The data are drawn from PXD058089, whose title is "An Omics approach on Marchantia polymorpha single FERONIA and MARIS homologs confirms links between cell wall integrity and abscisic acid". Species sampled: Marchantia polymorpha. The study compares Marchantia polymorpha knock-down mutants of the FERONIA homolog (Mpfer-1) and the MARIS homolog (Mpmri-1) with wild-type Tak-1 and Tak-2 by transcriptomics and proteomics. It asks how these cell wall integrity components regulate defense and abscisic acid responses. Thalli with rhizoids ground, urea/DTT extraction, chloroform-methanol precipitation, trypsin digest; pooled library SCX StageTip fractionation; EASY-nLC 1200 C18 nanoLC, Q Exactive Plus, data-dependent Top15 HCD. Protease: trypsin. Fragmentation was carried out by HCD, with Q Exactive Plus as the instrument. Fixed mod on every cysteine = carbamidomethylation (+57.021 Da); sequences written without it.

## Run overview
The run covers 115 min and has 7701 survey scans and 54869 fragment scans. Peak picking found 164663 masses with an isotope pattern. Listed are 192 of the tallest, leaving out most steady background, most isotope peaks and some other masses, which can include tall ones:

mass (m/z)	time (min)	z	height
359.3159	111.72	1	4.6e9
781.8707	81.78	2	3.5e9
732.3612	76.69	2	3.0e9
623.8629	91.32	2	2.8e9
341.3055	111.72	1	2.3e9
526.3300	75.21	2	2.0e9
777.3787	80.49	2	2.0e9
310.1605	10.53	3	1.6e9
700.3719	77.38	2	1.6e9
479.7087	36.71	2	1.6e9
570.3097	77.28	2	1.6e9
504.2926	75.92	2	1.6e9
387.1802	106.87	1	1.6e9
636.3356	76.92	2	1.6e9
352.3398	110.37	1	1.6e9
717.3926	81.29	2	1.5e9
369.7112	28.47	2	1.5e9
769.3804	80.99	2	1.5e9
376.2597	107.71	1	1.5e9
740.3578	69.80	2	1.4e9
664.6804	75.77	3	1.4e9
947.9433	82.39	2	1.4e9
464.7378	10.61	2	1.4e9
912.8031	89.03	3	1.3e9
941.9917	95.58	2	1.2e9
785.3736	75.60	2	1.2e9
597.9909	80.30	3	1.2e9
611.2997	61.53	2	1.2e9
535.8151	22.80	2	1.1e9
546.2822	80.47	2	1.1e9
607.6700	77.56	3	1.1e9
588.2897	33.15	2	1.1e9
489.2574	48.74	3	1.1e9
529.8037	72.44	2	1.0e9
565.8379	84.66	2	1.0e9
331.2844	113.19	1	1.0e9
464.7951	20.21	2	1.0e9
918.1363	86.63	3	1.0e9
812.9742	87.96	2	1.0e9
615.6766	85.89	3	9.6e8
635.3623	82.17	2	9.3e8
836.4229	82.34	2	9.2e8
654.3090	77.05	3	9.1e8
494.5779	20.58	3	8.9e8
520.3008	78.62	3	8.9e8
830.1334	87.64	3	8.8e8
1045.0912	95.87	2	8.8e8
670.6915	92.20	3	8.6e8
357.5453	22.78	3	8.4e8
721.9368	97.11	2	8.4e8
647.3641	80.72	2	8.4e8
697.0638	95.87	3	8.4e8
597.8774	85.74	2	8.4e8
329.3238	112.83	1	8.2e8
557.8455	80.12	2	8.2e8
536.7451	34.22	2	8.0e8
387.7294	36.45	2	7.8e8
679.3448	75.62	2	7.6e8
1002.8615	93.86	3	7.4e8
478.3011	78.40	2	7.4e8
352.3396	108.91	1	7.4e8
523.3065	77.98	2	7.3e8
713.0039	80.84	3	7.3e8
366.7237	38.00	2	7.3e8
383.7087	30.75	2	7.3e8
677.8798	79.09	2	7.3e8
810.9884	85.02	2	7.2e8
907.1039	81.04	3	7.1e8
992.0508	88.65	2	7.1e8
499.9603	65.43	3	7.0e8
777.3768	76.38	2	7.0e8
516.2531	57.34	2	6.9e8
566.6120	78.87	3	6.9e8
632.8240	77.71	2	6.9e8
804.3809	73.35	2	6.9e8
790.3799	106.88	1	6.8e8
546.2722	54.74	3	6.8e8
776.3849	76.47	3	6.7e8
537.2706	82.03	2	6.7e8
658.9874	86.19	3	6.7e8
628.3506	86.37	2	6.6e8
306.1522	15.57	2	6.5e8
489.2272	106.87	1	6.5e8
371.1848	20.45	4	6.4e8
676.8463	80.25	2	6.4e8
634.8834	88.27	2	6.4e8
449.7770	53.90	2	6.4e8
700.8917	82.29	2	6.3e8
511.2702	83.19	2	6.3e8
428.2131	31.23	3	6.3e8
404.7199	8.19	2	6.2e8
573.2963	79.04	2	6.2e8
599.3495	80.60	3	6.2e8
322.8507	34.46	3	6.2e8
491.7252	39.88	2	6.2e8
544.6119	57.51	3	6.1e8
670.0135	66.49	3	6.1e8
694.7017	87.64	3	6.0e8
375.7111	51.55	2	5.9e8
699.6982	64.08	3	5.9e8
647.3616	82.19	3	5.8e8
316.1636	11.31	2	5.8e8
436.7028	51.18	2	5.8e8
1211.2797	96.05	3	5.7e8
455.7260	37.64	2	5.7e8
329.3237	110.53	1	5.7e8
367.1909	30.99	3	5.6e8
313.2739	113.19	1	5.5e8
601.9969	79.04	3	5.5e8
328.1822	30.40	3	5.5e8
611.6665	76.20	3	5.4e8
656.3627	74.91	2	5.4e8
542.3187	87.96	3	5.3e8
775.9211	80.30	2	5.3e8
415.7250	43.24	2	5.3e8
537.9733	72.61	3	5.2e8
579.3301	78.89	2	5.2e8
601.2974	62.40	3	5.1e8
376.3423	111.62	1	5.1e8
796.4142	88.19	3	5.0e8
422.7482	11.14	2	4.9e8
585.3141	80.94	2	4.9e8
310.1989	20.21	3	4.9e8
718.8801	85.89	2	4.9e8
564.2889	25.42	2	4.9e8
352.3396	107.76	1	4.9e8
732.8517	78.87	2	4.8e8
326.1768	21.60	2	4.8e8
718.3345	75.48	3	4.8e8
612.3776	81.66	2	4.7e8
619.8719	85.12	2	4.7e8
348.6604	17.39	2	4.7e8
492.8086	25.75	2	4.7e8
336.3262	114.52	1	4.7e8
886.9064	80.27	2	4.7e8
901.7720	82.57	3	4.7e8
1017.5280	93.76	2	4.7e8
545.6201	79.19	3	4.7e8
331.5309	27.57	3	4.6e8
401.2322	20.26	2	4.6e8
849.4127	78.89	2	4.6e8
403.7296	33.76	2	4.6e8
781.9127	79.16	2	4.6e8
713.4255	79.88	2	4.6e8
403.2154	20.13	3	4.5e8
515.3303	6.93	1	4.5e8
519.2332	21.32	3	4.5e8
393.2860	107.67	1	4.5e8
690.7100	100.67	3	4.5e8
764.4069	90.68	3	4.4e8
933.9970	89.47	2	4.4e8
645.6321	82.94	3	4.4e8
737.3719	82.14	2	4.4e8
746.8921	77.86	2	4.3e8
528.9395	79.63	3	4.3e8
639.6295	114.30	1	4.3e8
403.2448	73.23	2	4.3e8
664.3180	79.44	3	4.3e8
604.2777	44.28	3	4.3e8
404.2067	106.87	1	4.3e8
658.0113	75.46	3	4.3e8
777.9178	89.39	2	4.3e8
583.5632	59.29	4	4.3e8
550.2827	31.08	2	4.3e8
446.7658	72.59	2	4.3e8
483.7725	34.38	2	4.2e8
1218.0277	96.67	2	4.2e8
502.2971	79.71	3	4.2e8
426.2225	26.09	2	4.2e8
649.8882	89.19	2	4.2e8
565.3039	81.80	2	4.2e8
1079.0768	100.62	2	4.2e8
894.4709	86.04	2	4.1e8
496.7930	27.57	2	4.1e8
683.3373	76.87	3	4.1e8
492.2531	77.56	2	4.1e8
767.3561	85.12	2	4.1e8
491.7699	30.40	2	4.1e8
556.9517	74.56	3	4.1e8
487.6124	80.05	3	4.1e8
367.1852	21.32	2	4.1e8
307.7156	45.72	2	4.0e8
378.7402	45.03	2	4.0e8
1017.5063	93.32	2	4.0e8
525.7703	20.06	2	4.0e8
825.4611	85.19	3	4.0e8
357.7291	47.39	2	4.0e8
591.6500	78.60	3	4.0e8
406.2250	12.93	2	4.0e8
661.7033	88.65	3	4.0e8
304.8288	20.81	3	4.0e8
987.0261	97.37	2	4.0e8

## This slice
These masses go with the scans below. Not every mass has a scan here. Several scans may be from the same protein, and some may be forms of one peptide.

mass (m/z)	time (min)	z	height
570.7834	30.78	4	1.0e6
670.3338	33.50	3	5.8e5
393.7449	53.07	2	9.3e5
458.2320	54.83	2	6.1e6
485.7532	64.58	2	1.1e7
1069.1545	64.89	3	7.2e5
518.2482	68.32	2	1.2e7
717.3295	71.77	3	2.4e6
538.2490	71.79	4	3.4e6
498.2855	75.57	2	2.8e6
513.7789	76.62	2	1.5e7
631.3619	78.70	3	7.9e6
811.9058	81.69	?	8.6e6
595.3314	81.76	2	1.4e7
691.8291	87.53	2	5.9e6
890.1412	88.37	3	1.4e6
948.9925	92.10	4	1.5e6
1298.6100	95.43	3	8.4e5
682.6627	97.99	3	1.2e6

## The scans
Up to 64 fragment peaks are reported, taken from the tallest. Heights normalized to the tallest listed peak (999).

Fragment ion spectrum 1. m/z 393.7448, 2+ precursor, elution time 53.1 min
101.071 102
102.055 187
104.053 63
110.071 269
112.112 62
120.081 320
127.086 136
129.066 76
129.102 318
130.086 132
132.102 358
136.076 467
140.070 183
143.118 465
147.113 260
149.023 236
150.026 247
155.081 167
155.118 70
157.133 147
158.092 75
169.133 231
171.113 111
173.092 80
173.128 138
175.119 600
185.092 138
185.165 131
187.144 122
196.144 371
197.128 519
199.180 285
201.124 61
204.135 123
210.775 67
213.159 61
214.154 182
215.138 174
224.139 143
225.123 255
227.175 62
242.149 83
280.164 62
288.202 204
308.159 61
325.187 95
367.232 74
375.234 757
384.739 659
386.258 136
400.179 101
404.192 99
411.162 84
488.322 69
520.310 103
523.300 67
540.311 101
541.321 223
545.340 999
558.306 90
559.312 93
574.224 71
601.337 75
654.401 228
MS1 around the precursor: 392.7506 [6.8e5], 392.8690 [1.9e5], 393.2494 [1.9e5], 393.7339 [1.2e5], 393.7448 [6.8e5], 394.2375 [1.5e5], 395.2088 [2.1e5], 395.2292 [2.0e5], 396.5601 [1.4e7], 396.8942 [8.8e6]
Likeliest peptide: QLGISIR
Confidence: 0.75
Competing matches: QLGLTVR, probability 0.10; another sequence or form, probability 0.15
More than one peptide fits the precursor and some of the fragments.
Peaks accounted for, assuming the first: 101.071: a1, 158.092: y1-NH3, 175.119: y1, 214.154: a2, 224.139: b2-H2O, 225.123: b2-NH3, 242.149: b2, 288.202: y2, 375.234: y3, 384.739: prec-H2O^2, 488.322: y4, 545.340: y5

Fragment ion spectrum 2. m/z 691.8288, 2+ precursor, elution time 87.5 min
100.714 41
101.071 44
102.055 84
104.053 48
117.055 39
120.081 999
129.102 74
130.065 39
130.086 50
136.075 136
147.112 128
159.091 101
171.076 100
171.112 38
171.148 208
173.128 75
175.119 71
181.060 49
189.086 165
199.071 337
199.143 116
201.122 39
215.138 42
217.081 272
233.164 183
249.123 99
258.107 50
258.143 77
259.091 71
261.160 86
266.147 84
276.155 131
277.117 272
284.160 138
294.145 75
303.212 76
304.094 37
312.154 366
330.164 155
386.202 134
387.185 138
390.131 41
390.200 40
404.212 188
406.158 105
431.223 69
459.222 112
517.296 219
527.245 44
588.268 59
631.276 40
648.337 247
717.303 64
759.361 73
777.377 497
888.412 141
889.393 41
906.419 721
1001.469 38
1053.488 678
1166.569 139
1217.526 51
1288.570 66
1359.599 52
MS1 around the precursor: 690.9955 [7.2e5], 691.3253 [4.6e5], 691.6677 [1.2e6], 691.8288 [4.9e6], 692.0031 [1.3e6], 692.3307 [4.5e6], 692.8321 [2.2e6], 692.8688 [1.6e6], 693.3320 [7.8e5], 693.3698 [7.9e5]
Likeliest peptide: ESLFEEMLQEK
Confidence: 0.99
Peaks accounted for: 101.071: immonium Q, 102.055: a1, 104.053: immonium M, 120.081: immonium F, 129.102: y1-H2O, 130.086: y1-NH3, 147.112: y1, 173.128: int SL-CO, 189.086: a2, 199.071: b2-H2O, 201.122: int SL, 217.081: b2, 233.164: int LF-CO, 249.123: int FE-CO, 258.107: int QE, 258.143: y2-H2O, 259.091: int EE, 261.160: int LF, 276.155: y2, 277.117: int FE, 312.154: b3-H2O, 330.164: b3, 386.202: y3-H2O, 387.185: y3-NH3, 390.131: int EEM, 390.200: int LFE, 404.212: y3, 406.158: int FEE, 459.222: b4-H2O, 517.296: y4, 527.245: y8^2, 588.268: b5-H2O, 648.337: y5, 717.303: b6-H2O, 759.361: y6-H2O, 777.377: y6, 888.412: y7-H2O, 889.393: y7-NH3, 906.419: y7, 1053.488: y8, 1166.569: y9

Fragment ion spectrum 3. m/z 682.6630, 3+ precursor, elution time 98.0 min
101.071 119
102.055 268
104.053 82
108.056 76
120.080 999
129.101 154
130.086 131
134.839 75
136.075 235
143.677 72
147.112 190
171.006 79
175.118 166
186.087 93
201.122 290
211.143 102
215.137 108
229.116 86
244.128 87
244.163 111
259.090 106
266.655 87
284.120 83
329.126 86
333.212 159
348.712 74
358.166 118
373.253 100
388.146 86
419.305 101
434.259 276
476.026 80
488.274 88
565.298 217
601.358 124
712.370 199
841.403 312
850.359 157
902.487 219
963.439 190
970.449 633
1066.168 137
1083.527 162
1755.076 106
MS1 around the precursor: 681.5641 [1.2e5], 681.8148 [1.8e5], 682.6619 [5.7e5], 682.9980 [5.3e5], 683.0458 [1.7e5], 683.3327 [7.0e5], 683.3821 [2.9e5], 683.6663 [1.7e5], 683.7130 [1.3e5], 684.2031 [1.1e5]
Likeliest peptide: VTGQAYDDLIEEFMTSVK
Confidence: 0.99
Peaks accounted for: 101.071: immonium Q, 102.055: immonium E, 104.053: immonium M, 120.080: immonium F, 129.101: y1-H2O, 130.086: y1-NH3, 136.075: immonium Y, 147.112: y1, 186.087: int GQ, 201.122: b2, 229.116: int DL, 259.090: int EE, 333.212: y3, 434.259: y4, 565.298: y5, 712.370: y6, 841.403: y7, 850.359: b8, 963.439: b9, 970.449: y8, 1083.527: y9

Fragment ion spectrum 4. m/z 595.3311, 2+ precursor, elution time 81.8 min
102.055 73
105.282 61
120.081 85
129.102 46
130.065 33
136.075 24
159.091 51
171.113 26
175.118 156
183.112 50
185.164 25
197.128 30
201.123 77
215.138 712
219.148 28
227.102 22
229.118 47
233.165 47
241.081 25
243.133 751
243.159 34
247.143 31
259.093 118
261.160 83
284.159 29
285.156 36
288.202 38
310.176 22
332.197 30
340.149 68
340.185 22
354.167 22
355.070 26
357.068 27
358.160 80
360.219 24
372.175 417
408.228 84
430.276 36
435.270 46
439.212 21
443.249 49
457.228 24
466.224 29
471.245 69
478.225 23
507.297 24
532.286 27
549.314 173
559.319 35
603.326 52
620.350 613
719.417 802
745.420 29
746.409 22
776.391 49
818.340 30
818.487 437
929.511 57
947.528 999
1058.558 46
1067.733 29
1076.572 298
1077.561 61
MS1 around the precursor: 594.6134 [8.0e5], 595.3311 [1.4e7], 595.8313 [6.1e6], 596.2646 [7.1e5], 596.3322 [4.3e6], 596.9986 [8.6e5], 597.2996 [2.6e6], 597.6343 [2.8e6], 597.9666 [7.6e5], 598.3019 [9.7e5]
Likeliest peptide: IEEVVANFLR
Confidence: 0.99
Peaks accounted for: 102.055: immonium E, 120.081: immonium F, 171.113: int VA, 175.118: y1, 201.123: int EV-CO, 215.138: a2, 229.118: int EV, 233.165: int FL-CO, 241.081: int EE-H2O, 243.133: b2, 259.093: int EE, 261.160: int FL, 285.156: int VAN, 288.202: y2, 340.149: int EEV-H2O, 354.167: b3-H2O, 358.160: int EEV, 372.175: b3, 435.270: y3, 443.249: a4, 457.228: int EEVV, 471.245: b4, 532.286: y4-NH3, 549.314: y4, 603.326: y5-NH3, 620.350: y5, 719.417: y6, 818.487: y7, 929.511: y8-H2O, 947.528: y8, 1058.558: y9-H2O, 1076.572: y9

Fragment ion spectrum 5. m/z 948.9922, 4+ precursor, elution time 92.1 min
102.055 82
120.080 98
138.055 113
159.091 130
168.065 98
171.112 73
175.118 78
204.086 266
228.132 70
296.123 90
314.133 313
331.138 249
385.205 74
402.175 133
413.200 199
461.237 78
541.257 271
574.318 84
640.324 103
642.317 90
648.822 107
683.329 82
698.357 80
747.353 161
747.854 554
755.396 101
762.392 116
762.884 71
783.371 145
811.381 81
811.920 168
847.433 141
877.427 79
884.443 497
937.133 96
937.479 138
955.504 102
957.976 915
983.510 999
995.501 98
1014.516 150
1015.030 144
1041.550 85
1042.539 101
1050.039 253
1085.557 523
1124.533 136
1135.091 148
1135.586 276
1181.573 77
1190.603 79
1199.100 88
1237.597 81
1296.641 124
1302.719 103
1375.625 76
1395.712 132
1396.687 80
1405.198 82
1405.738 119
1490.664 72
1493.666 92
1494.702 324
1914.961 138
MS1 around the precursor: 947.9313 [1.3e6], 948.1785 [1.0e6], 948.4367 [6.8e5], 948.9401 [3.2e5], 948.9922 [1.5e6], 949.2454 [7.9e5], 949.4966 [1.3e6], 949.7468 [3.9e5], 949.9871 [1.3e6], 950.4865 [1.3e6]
Likeliest peptide: RIADEGLEVPTDVQVAAIPTILDGHDAAIQSFTGSGK at M+1
Confidence: 0.90
Peaks accounted for: 102.055: immonium E, 120.080: immonium F, 171.112: int GL, 228.132: int VQ, 296.123: int PTD-H2O, 314.133: int PTD, 413.200: int VPTD, 541.257: int PTDVQ, 640.324: b12-NH3^2, 642.317: b6, 648.822: b12^2, 683.329: y7, 698.357: b13^2, 755.396: b7, 762.392: b14^2, 811.381: y8, 811.920: b15^2, 847.433: b16^2, 884.443: b8, 937.133: y28^3, 957.976: y19^2, 983.510: b9, 995.501: y10, 1014.516: y20^2, 1050.039: y21^2, 1085.557: y22^2, 1135.091: y23^2, 1135.586: y23^2 iso1, 1181.573: y12, 1190.603: y24-NH3^2, 1199.100: y24^2, 1296.641: b12, 1375.625: y14, 1395.712: b13, 1396.687: y28-NH3^2, 1405.198: y28^2, 1490.664: y15, 1914.961: y19

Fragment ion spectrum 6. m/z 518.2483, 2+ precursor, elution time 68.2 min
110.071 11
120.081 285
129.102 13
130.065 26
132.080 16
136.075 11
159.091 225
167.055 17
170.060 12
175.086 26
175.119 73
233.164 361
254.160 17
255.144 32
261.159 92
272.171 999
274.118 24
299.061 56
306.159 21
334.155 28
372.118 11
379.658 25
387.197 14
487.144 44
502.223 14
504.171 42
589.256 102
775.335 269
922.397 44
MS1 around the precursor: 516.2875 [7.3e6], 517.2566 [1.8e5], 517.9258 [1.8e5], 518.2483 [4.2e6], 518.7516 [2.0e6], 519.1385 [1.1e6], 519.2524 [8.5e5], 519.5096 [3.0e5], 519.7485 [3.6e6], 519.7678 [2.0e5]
Likeliest peptide: LFWSDDPR
Confidence: 0.99
Peaks accounted for: 120.081: immonium F, 159.091: immonium W, 175.119: y1, 233.164: a2, 254.160: y2-H2O, 255.144: y2-NH3, 261.159: b2, 272.171: y2, 274.118: int WS, 306.159: int FW-CO, 334.155: int FW, 379.658: y6-NH3^2, 387.197: y3, 502.223: y4, 504.171: int WSDD, 589.256: y5, 775.335: y6, 922.397: y7

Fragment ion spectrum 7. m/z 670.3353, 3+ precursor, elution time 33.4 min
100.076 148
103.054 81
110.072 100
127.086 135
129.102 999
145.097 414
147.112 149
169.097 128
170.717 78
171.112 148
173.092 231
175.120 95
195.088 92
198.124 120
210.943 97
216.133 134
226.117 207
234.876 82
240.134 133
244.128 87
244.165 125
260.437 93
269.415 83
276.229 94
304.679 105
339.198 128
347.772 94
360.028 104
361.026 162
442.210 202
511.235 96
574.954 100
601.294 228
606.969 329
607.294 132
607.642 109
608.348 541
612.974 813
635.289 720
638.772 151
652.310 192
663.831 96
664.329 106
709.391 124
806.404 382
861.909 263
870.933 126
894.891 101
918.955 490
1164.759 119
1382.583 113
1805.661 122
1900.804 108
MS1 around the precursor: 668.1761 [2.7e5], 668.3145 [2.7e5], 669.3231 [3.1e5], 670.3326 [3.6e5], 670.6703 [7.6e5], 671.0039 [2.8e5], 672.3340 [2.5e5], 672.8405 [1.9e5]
Likeliest peptide: ATPQGLDKEDSSATPHGGIK
Confidence: 0.90
Peaks accounted for: 110.072: immonium H, 129.102: y1-H2O, 145.097: a2, 147.112: y1, 173.092: b2, 304.679: y6^2, 608.348: y6, 612.974: y18^3, 663.831: y13^2, 664.329: prec-H2O^3, 709.391: y7, 806.404: y16^2, 861.909: y17-NH3^2, 918.955: y18^2

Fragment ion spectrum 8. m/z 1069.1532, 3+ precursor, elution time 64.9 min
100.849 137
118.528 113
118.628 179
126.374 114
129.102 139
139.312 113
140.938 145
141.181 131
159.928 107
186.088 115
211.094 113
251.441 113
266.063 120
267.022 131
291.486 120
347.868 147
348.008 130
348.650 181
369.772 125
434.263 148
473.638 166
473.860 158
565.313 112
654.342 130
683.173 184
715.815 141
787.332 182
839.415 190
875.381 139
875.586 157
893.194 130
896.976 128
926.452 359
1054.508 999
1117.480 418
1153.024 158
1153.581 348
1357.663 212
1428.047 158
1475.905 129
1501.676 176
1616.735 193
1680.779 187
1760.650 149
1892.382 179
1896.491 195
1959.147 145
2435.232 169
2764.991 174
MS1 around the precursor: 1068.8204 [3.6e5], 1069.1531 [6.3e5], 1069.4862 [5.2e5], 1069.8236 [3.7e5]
Likeliest peptide: SFHSEQASSGVGQQSAN(deam)GSGFVGASGGAGYSSIK at M+1
Confidence: 0.90
Peaks accounted for: 129.102: y1-H2O, 186.088: int GGA, 434.263: y4, 654.342: y6, 715.815: b14^2, 787.332: b7, 839.415: y9, 926.452: y10, 1054.508: y12, 1117.480: b11, 1153.581: y13, 1357.663: y15, 1616.735: y18

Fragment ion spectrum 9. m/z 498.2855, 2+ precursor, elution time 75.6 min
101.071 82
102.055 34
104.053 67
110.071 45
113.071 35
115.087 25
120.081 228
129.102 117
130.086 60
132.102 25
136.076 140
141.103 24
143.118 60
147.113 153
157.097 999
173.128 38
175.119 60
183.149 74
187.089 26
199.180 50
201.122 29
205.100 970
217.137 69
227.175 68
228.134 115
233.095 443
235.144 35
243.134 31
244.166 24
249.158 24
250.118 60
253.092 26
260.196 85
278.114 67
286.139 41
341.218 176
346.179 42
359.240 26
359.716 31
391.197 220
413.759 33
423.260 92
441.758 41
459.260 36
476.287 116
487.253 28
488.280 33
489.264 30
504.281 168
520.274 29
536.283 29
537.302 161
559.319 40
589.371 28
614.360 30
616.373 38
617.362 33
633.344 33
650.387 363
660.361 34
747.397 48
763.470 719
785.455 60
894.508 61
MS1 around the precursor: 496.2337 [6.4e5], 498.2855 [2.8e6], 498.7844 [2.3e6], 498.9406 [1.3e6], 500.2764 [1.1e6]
Likeliest peptide: TMILNYIK
Confidence: 0.99
Peaks accounted for: 104.053: immonium M, 129.102: y1-H2O, 130.086: y1-NH3, 136.076: immonium Y, 147.113: y1, 199.180: int IL-CO, 205.100: a2, 227.175: int IL, 228.134: int LN, 233.095: b2, 250.118: int NY-CO, 260.196: y2, 278.114: int NY, 341.218: int ILN, 346.179: b3, 391.197: int LNY, 423.260: y3, 459.260: b4, 504.281: int ILNY, 520.274: y4-NH3, 537.302: y4, 650.387: y5, 763.470: y6, 894.508: y7
Likely co-fragmented peptide: GILHDPISTAEALR/3 at m/z 498.27, with 175.119: y1, 359.240: y3, 488.280: y4, 536.283: b5, 559.319: y5, 660.361: y6, 747.397: y7

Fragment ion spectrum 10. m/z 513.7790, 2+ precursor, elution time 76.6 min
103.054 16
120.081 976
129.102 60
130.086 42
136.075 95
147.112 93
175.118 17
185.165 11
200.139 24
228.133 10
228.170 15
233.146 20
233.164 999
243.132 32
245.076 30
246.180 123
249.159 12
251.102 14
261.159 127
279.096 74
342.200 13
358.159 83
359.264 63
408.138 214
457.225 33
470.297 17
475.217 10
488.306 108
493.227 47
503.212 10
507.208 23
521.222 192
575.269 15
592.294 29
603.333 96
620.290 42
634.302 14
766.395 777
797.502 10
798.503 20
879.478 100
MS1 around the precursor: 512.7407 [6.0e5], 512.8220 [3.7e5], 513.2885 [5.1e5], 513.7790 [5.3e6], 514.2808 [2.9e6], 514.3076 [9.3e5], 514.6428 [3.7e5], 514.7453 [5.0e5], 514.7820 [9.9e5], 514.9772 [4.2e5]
Likeliest peptide: FIYDELVK
Confidence: 0.99
Peaks accounted for: 120.081: immonium F, 129.102: y1-H2O, 130.086: y1-NH3, 136.075: immonium Y, 147.112: y1, 228.170: y2-H2O, 233.164: a2, 243.132: int EL, 245.076: int DE, 246.180: y2, 251.102: int YD-CO, 261.159: b2, 279.096: int YD, 342.200: int ELV, 358.159: int DEL, 359.264: y3, 408.138: int YDE, 457.225: int DELV, 470.297: y4-H2O, 488.306: y4, 521.222: int IYDE, 603.333: y5, 766.395: y6, 879.478: y7

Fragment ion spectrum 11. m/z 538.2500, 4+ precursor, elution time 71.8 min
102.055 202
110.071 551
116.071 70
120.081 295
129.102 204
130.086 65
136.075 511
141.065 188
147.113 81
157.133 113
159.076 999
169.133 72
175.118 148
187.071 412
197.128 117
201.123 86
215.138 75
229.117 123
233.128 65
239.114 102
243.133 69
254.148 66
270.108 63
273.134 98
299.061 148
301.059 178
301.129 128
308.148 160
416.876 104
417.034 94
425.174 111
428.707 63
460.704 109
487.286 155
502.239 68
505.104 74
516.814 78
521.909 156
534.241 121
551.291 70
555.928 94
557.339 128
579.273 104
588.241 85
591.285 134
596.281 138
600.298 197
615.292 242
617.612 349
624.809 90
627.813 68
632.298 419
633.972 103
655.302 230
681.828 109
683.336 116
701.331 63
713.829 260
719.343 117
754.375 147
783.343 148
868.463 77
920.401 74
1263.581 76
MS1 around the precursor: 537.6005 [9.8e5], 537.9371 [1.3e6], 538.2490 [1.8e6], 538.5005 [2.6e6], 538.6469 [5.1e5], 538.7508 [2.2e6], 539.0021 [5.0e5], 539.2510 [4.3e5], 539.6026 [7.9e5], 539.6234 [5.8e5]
Likeliest peptide: DAIDATHYPVFHQM(ox)EGFR
Confidence: 0.99
Peaks accounted for: 102.055: immonium E, 110.071: immonium H, 120.081: immonium F, 136.075: immonium Y, 159.076: a2, 169.133: int PV-CO, 175.118: y1, 187.071: b2, 197.128: int PV, 201.123: int ID-CO, 229.117: int ID, 239.114: int TH, 273.134: int HY-CO, 301.129: int HY, 425.174: int DATH, 428.707: y7-CH4SO^2, 460.704: y7^2, 502.239: y8-CH4SO^2, 521.909: y12^3, 534.241: y8^2, 579.273: y14^3, 591.285: y5-CH4SO, 600.298: y10-CH4SO^2, 617.612: y15^3, 632.298: y10^2, 655.302: y16^3, 681.828: y11-CH4SO^2, 713.829: y11^2, 719.343: y6-CH4SO, 783.343: y6, 920.401: y7, 1263.581: y10

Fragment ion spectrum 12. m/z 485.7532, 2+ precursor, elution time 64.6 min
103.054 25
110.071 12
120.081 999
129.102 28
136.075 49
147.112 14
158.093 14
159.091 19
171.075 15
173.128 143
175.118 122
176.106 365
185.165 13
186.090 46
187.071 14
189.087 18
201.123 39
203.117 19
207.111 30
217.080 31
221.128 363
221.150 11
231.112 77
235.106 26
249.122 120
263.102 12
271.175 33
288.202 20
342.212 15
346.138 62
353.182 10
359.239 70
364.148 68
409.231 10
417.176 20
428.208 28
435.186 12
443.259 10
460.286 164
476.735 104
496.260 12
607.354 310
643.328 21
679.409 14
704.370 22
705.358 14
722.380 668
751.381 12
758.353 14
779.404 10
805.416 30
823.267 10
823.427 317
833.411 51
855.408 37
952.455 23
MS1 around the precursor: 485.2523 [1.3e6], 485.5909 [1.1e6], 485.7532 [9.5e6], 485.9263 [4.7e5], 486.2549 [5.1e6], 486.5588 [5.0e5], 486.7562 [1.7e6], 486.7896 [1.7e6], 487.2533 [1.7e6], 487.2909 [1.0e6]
Likeliest peptide: FTDFTAIR
Confidence: 0.99
Peaks accounted for: 120.081: immonium F, 158.093: y1-NH3, 175.118: y1, 189.087: int TD-CO, 217.080: int TD, 221.128: a2, 231.112: b2-H2O, 235.106: int DF-CO, 249.122: b2, 263.102: int DF, 271.175: y2-NH3, 288.202: y2, 342.212: y3-NH3, 346.138: b3-H2O, 353.182: y6-NH3^2, 359.239: y3, 364.148: b3, 435.186: int DFTA, 443.259: y4-NH3, 460.286: y4, 607.354: y5, 704.370: y6-H2O, 705.358: y6-NH3, 722.380: y6, 805.416: y7-H2O, 823.427: y7

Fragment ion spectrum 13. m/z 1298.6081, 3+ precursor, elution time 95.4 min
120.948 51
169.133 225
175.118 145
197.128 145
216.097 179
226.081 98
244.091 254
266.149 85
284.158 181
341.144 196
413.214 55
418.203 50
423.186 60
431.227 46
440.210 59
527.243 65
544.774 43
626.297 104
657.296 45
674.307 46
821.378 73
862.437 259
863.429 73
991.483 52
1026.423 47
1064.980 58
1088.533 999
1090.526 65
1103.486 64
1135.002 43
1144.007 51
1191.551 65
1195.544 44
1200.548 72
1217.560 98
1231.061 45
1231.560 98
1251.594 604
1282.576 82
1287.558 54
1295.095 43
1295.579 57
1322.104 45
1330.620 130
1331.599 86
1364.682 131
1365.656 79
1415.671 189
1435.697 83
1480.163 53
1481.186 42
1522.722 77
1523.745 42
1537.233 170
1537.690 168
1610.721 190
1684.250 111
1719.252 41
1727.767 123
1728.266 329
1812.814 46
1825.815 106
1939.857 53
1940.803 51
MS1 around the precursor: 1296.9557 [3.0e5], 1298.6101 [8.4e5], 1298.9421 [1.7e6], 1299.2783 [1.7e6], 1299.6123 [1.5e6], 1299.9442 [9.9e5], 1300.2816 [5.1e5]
Likeliest peptide: NEPVSFFNEGLAQALAHEGACESAIYPEPTFVQDR
Confidence: 0.99
Peaks accounted for: 169.133: int PV-CO, 175.118: y1, 197.128: int PV, 216.097: a2, 226.081: b2-H2O, 244.091: b2, 266.149: int PVS-H2O, 284.158: int PVS, 341.144: b3, 418.203: y3, 423.186: b4-NH3, 431.227: int PVSF, 440.210: b4, 527.243: b5, 544.774: y9^2, 626.297: y10^2, 674.307: b6, 821.378: b7, 862.437: y7, 991.483: y8, 1088.533: y9, 1103.486: y19^2, 1195.544: y21^2, 1231.061: y22^2, 1231.560: y22^2 iso1, 1251.594: y10, 1295.095: y23^2, 1322.104: b25^2, 1330.620: y24^2, 1364.682: y11, 1415.671: y26^2, 1435.697: y12, 1537.233: y28^2, 1939.857: y17

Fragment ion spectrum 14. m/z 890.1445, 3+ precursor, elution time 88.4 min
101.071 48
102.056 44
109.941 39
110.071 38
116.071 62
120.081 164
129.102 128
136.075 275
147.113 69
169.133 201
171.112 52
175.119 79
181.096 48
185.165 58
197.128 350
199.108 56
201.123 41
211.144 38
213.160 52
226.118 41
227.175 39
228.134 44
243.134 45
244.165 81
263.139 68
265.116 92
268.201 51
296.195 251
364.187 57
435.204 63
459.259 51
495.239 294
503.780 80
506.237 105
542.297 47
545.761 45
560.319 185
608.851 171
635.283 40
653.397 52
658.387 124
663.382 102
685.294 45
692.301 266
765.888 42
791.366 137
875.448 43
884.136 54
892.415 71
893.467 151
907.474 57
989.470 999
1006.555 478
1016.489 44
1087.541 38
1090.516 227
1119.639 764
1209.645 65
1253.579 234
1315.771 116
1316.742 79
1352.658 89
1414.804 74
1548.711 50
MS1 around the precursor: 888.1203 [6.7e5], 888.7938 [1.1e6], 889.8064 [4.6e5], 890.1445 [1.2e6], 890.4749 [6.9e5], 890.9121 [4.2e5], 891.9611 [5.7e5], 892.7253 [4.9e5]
Likeliest peptide: VLVDHVTELLPVVYTPTVGEACQK at M+1
Confidence: 0.99
Peaks accounted for: 101.071: immonium Q, 102.056: immonium E, 110.071: immonium H, 129.102: y1-H2O, 136.075: immonium Y, 147.113: y1, 169.133: int PV-CO, 171.112: int TP-CO, 181.096: int TP-H2O, 185.165: a2, 197.128: int PV, 199.108: int TP, 201.123: int VT, 211.144: int LP, 213.160: b2, 227.175: int LL, 243.134: int EL, 263.139: int VY, 265.116: int YT, 296.195: int PVV, 364.187: int VYT, 435.204: y3, 459.259: int PVVY, 495.239: y9^2, 503.780: b9^2, 506.237: y4, 545.761: y10^2, 560.319: b10^2, 608.851: b11^2, 635.283: y5, 658.387: b12^2, 663.382: b6, 692.301: y6, 765.888: y14-H2O^2, 791.366: y7, 875.448: b8-H2O, 884.136: prec-NH3^3, 892.415: y8, 893.467: b8, 989.470: y9, 1006.555: b9, 1090.516: y10, 1119.639: b10, 1253.579: y11, 1315.771: b12, 1352.658: y12

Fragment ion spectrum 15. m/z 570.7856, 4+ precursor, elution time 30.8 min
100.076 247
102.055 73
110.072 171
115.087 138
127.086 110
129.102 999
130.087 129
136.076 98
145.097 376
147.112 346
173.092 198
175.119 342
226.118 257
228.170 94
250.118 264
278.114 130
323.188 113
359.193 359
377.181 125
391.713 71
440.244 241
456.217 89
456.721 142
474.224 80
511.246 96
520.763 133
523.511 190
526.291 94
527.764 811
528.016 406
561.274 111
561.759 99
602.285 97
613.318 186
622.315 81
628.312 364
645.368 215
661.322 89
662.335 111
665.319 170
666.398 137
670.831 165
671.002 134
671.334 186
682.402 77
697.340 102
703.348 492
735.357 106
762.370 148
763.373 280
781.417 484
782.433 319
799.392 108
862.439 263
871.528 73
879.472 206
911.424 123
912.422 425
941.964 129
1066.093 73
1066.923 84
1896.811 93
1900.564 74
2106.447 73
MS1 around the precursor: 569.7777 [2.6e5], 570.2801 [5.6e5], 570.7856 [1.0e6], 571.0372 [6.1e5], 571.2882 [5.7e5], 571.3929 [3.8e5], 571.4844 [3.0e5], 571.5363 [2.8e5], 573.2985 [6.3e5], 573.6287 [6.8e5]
Against scan 7, the neutral mass is about 271.13 Da heavier. Recurring here: that scan's b2. Shifted by that mass, divided by the ion's charge: scan 7's y6 to 879.472 (y8 here), y6^2 to 440.244 (y8^2 here), y13^2 to 799.392 (y15^2 here), y16^2 to 941.964 (y18^2 here), y18^3 to 703.348 (y20^3 here).
Likeliest peptide: ATPQGLDKEDSSATPHGGIKDR
Confidence: 0.99
Peaks accounted for: 102.055: immonium E, 110.072: immonium H, 145.097: a2, 173.092: b2, 175.119: y1, 323.188: y6^2, 391.713: y7^2, 440.244: y8^2, 526.291: y10^2, 527.764: y20^4, 528.016: y20^4 iso1, 613.318: y12^2, 628.312: y18^3, 645.368: y6, 665.319: b7-H2O, 670.831: y13^2, 671.002: y19^3, 671.334: y19^3 iso1, 703.348: y20^3, 735.357: y14^2, 782.433: y7, 799.392: y15^2, 879.472: y8, 941.964: y18^2

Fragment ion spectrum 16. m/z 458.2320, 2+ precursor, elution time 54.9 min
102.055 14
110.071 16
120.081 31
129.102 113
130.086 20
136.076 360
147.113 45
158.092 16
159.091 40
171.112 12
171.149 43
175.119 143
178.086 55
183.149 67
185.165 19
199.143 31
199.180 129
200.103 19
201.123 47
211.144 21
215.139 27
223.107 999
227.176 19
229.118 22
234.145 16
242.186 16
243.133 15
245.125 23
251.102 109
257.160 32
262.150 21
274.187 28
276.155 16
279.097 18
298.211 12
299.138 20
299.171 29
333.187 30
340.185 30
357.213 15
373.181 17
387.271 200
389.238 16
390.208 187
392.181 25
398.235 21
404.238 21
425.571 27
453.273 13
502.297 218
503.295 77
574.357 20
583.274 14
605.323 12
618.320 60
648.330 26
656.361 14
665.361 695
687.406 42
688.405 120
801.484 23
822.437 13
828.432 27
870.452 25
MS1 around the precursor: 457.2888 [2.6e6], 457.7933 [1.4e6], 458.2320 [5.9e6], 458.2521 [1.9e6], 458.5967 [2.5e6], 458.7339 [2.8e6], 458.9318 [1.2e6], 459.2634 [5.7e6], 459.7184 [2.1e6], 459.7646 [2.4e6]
Likeliest peptide: SYYDIVR
Confidence: 0.99
Peaks accounted for: 136.076: immonium Y, 158.092: y1-NH3, 175.119: y1, 201.123: int DI-CO, 223.107: a2, 229.118: int DI, 251.102: b2, 257.160: y2-NH3, 274.187: y2, 279.097: int YD, 333.187: y5^2, 387.271: y3, 392.181: int YDI, 502.297: y4, 648.330: y5-NH3, 665.361: y5, 828.432: y6

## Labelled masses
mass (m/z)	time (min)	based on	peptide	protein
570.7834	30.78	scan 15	ATPQGLDKEDSSATPHGGIKDR	Malic enzyme (A0A176W8J8)
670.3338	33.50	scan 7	ATPQGLDKEDSSATPHGGIK	Malic enzyme (A0A176W8J8)
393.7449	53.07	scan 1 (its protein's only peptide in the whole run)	QLGISIR (uncertain)	RNA helicase (A0A176VW14), if the peptide is right (rests on one peptide)
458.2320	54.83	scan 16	SYYDIVR	Dynamin-related protein 3A (A0A2R6WPI9)
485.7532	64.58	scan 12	FTDFTAIR	Dynamin-related protein 3A (A0A2R6WPI9)
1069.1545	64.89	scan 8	SFHSEQASSGVGQQSAN(deam)GSGFVGASGGAGYSSIK at M+1	Dynamin-related protein 3A (A0A2R6WPI9)
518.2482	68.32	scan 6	LFWSDDPR	phenylalanine--tRNA ligase (A0A176VW54)
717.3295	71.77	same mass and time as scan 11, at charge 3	DAIDATHYPVFHQM(ox)EGFR	phenylalanine--tRNA ligase (A0A176VW54)
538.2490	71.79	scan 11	DAIDATHYPVFHQM(ox)EGFR	phenylalanine--tRNA ligase (A0A176VW54)
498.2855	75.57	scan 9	TMILNYIK	Dynamin-related protein 3A (A0A2R6WPI9)
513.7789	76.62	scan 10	FIYDELVK	Dynamin-related protein 3A (A0A2R6WPI9)
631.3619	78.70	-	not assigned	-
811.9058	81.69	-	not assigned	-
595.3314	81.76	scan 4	IEEVVANFLR	Dynamin-related protein 3A (A0A2R6WPI9)
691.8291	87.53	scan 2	ESLFEEMLQEK	Dynamin-related protein 3A (A0A2R6WPI9)
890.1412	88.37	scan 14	VLVDHVTELLPVVYTPTVGEACQK at M+1	Malic enzyme (A0A176W8J8)
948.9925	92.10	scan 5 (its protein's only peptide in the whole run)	RIADEGLEVPTDVQVAAIPTILDGHDAAIQSFTGSGK at M+1	RNA helicase (A0A176VW14) (rests on one peptide)
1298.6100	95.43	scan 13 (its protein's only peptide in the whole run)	NEPVSFFNEGLAQALAHEGACESAIYPEPTFVQDR	PIFI-like Ig-like domain-containing protein (A0A176VLU2) (rests on one peptide)
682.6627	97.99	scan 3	VTGQAYDDLIEEFMTSVK	Malic enzyme (A0A176W8J8)

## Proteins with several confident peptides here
- Scans 2, 4, 8, 9, 10, 12 and 16: 7 peptides of Dynamin-related protein 3A (MARPO_0069s0084, A0A2R6WPI9). These scans cover residues 131-138, 198-205, 469-476, 496-505, 695-701, 735-745 and 839-872 of its 875 residues.
- Scans 3, 7, 14 and 15: 4 peptides of Malic enzyme (AXG93_2090s1030, A0A176W8J8). These scans cover residues 10-31, 127-150 and 254-271 of its 617 residues.
- Scans 6 and 11: 2 peptides of phenylalanine--tRNA ligase (AXG93_4102s1080, A0A176VW54). These scans cover residues 217-234 and 343-350 of its 504 residues.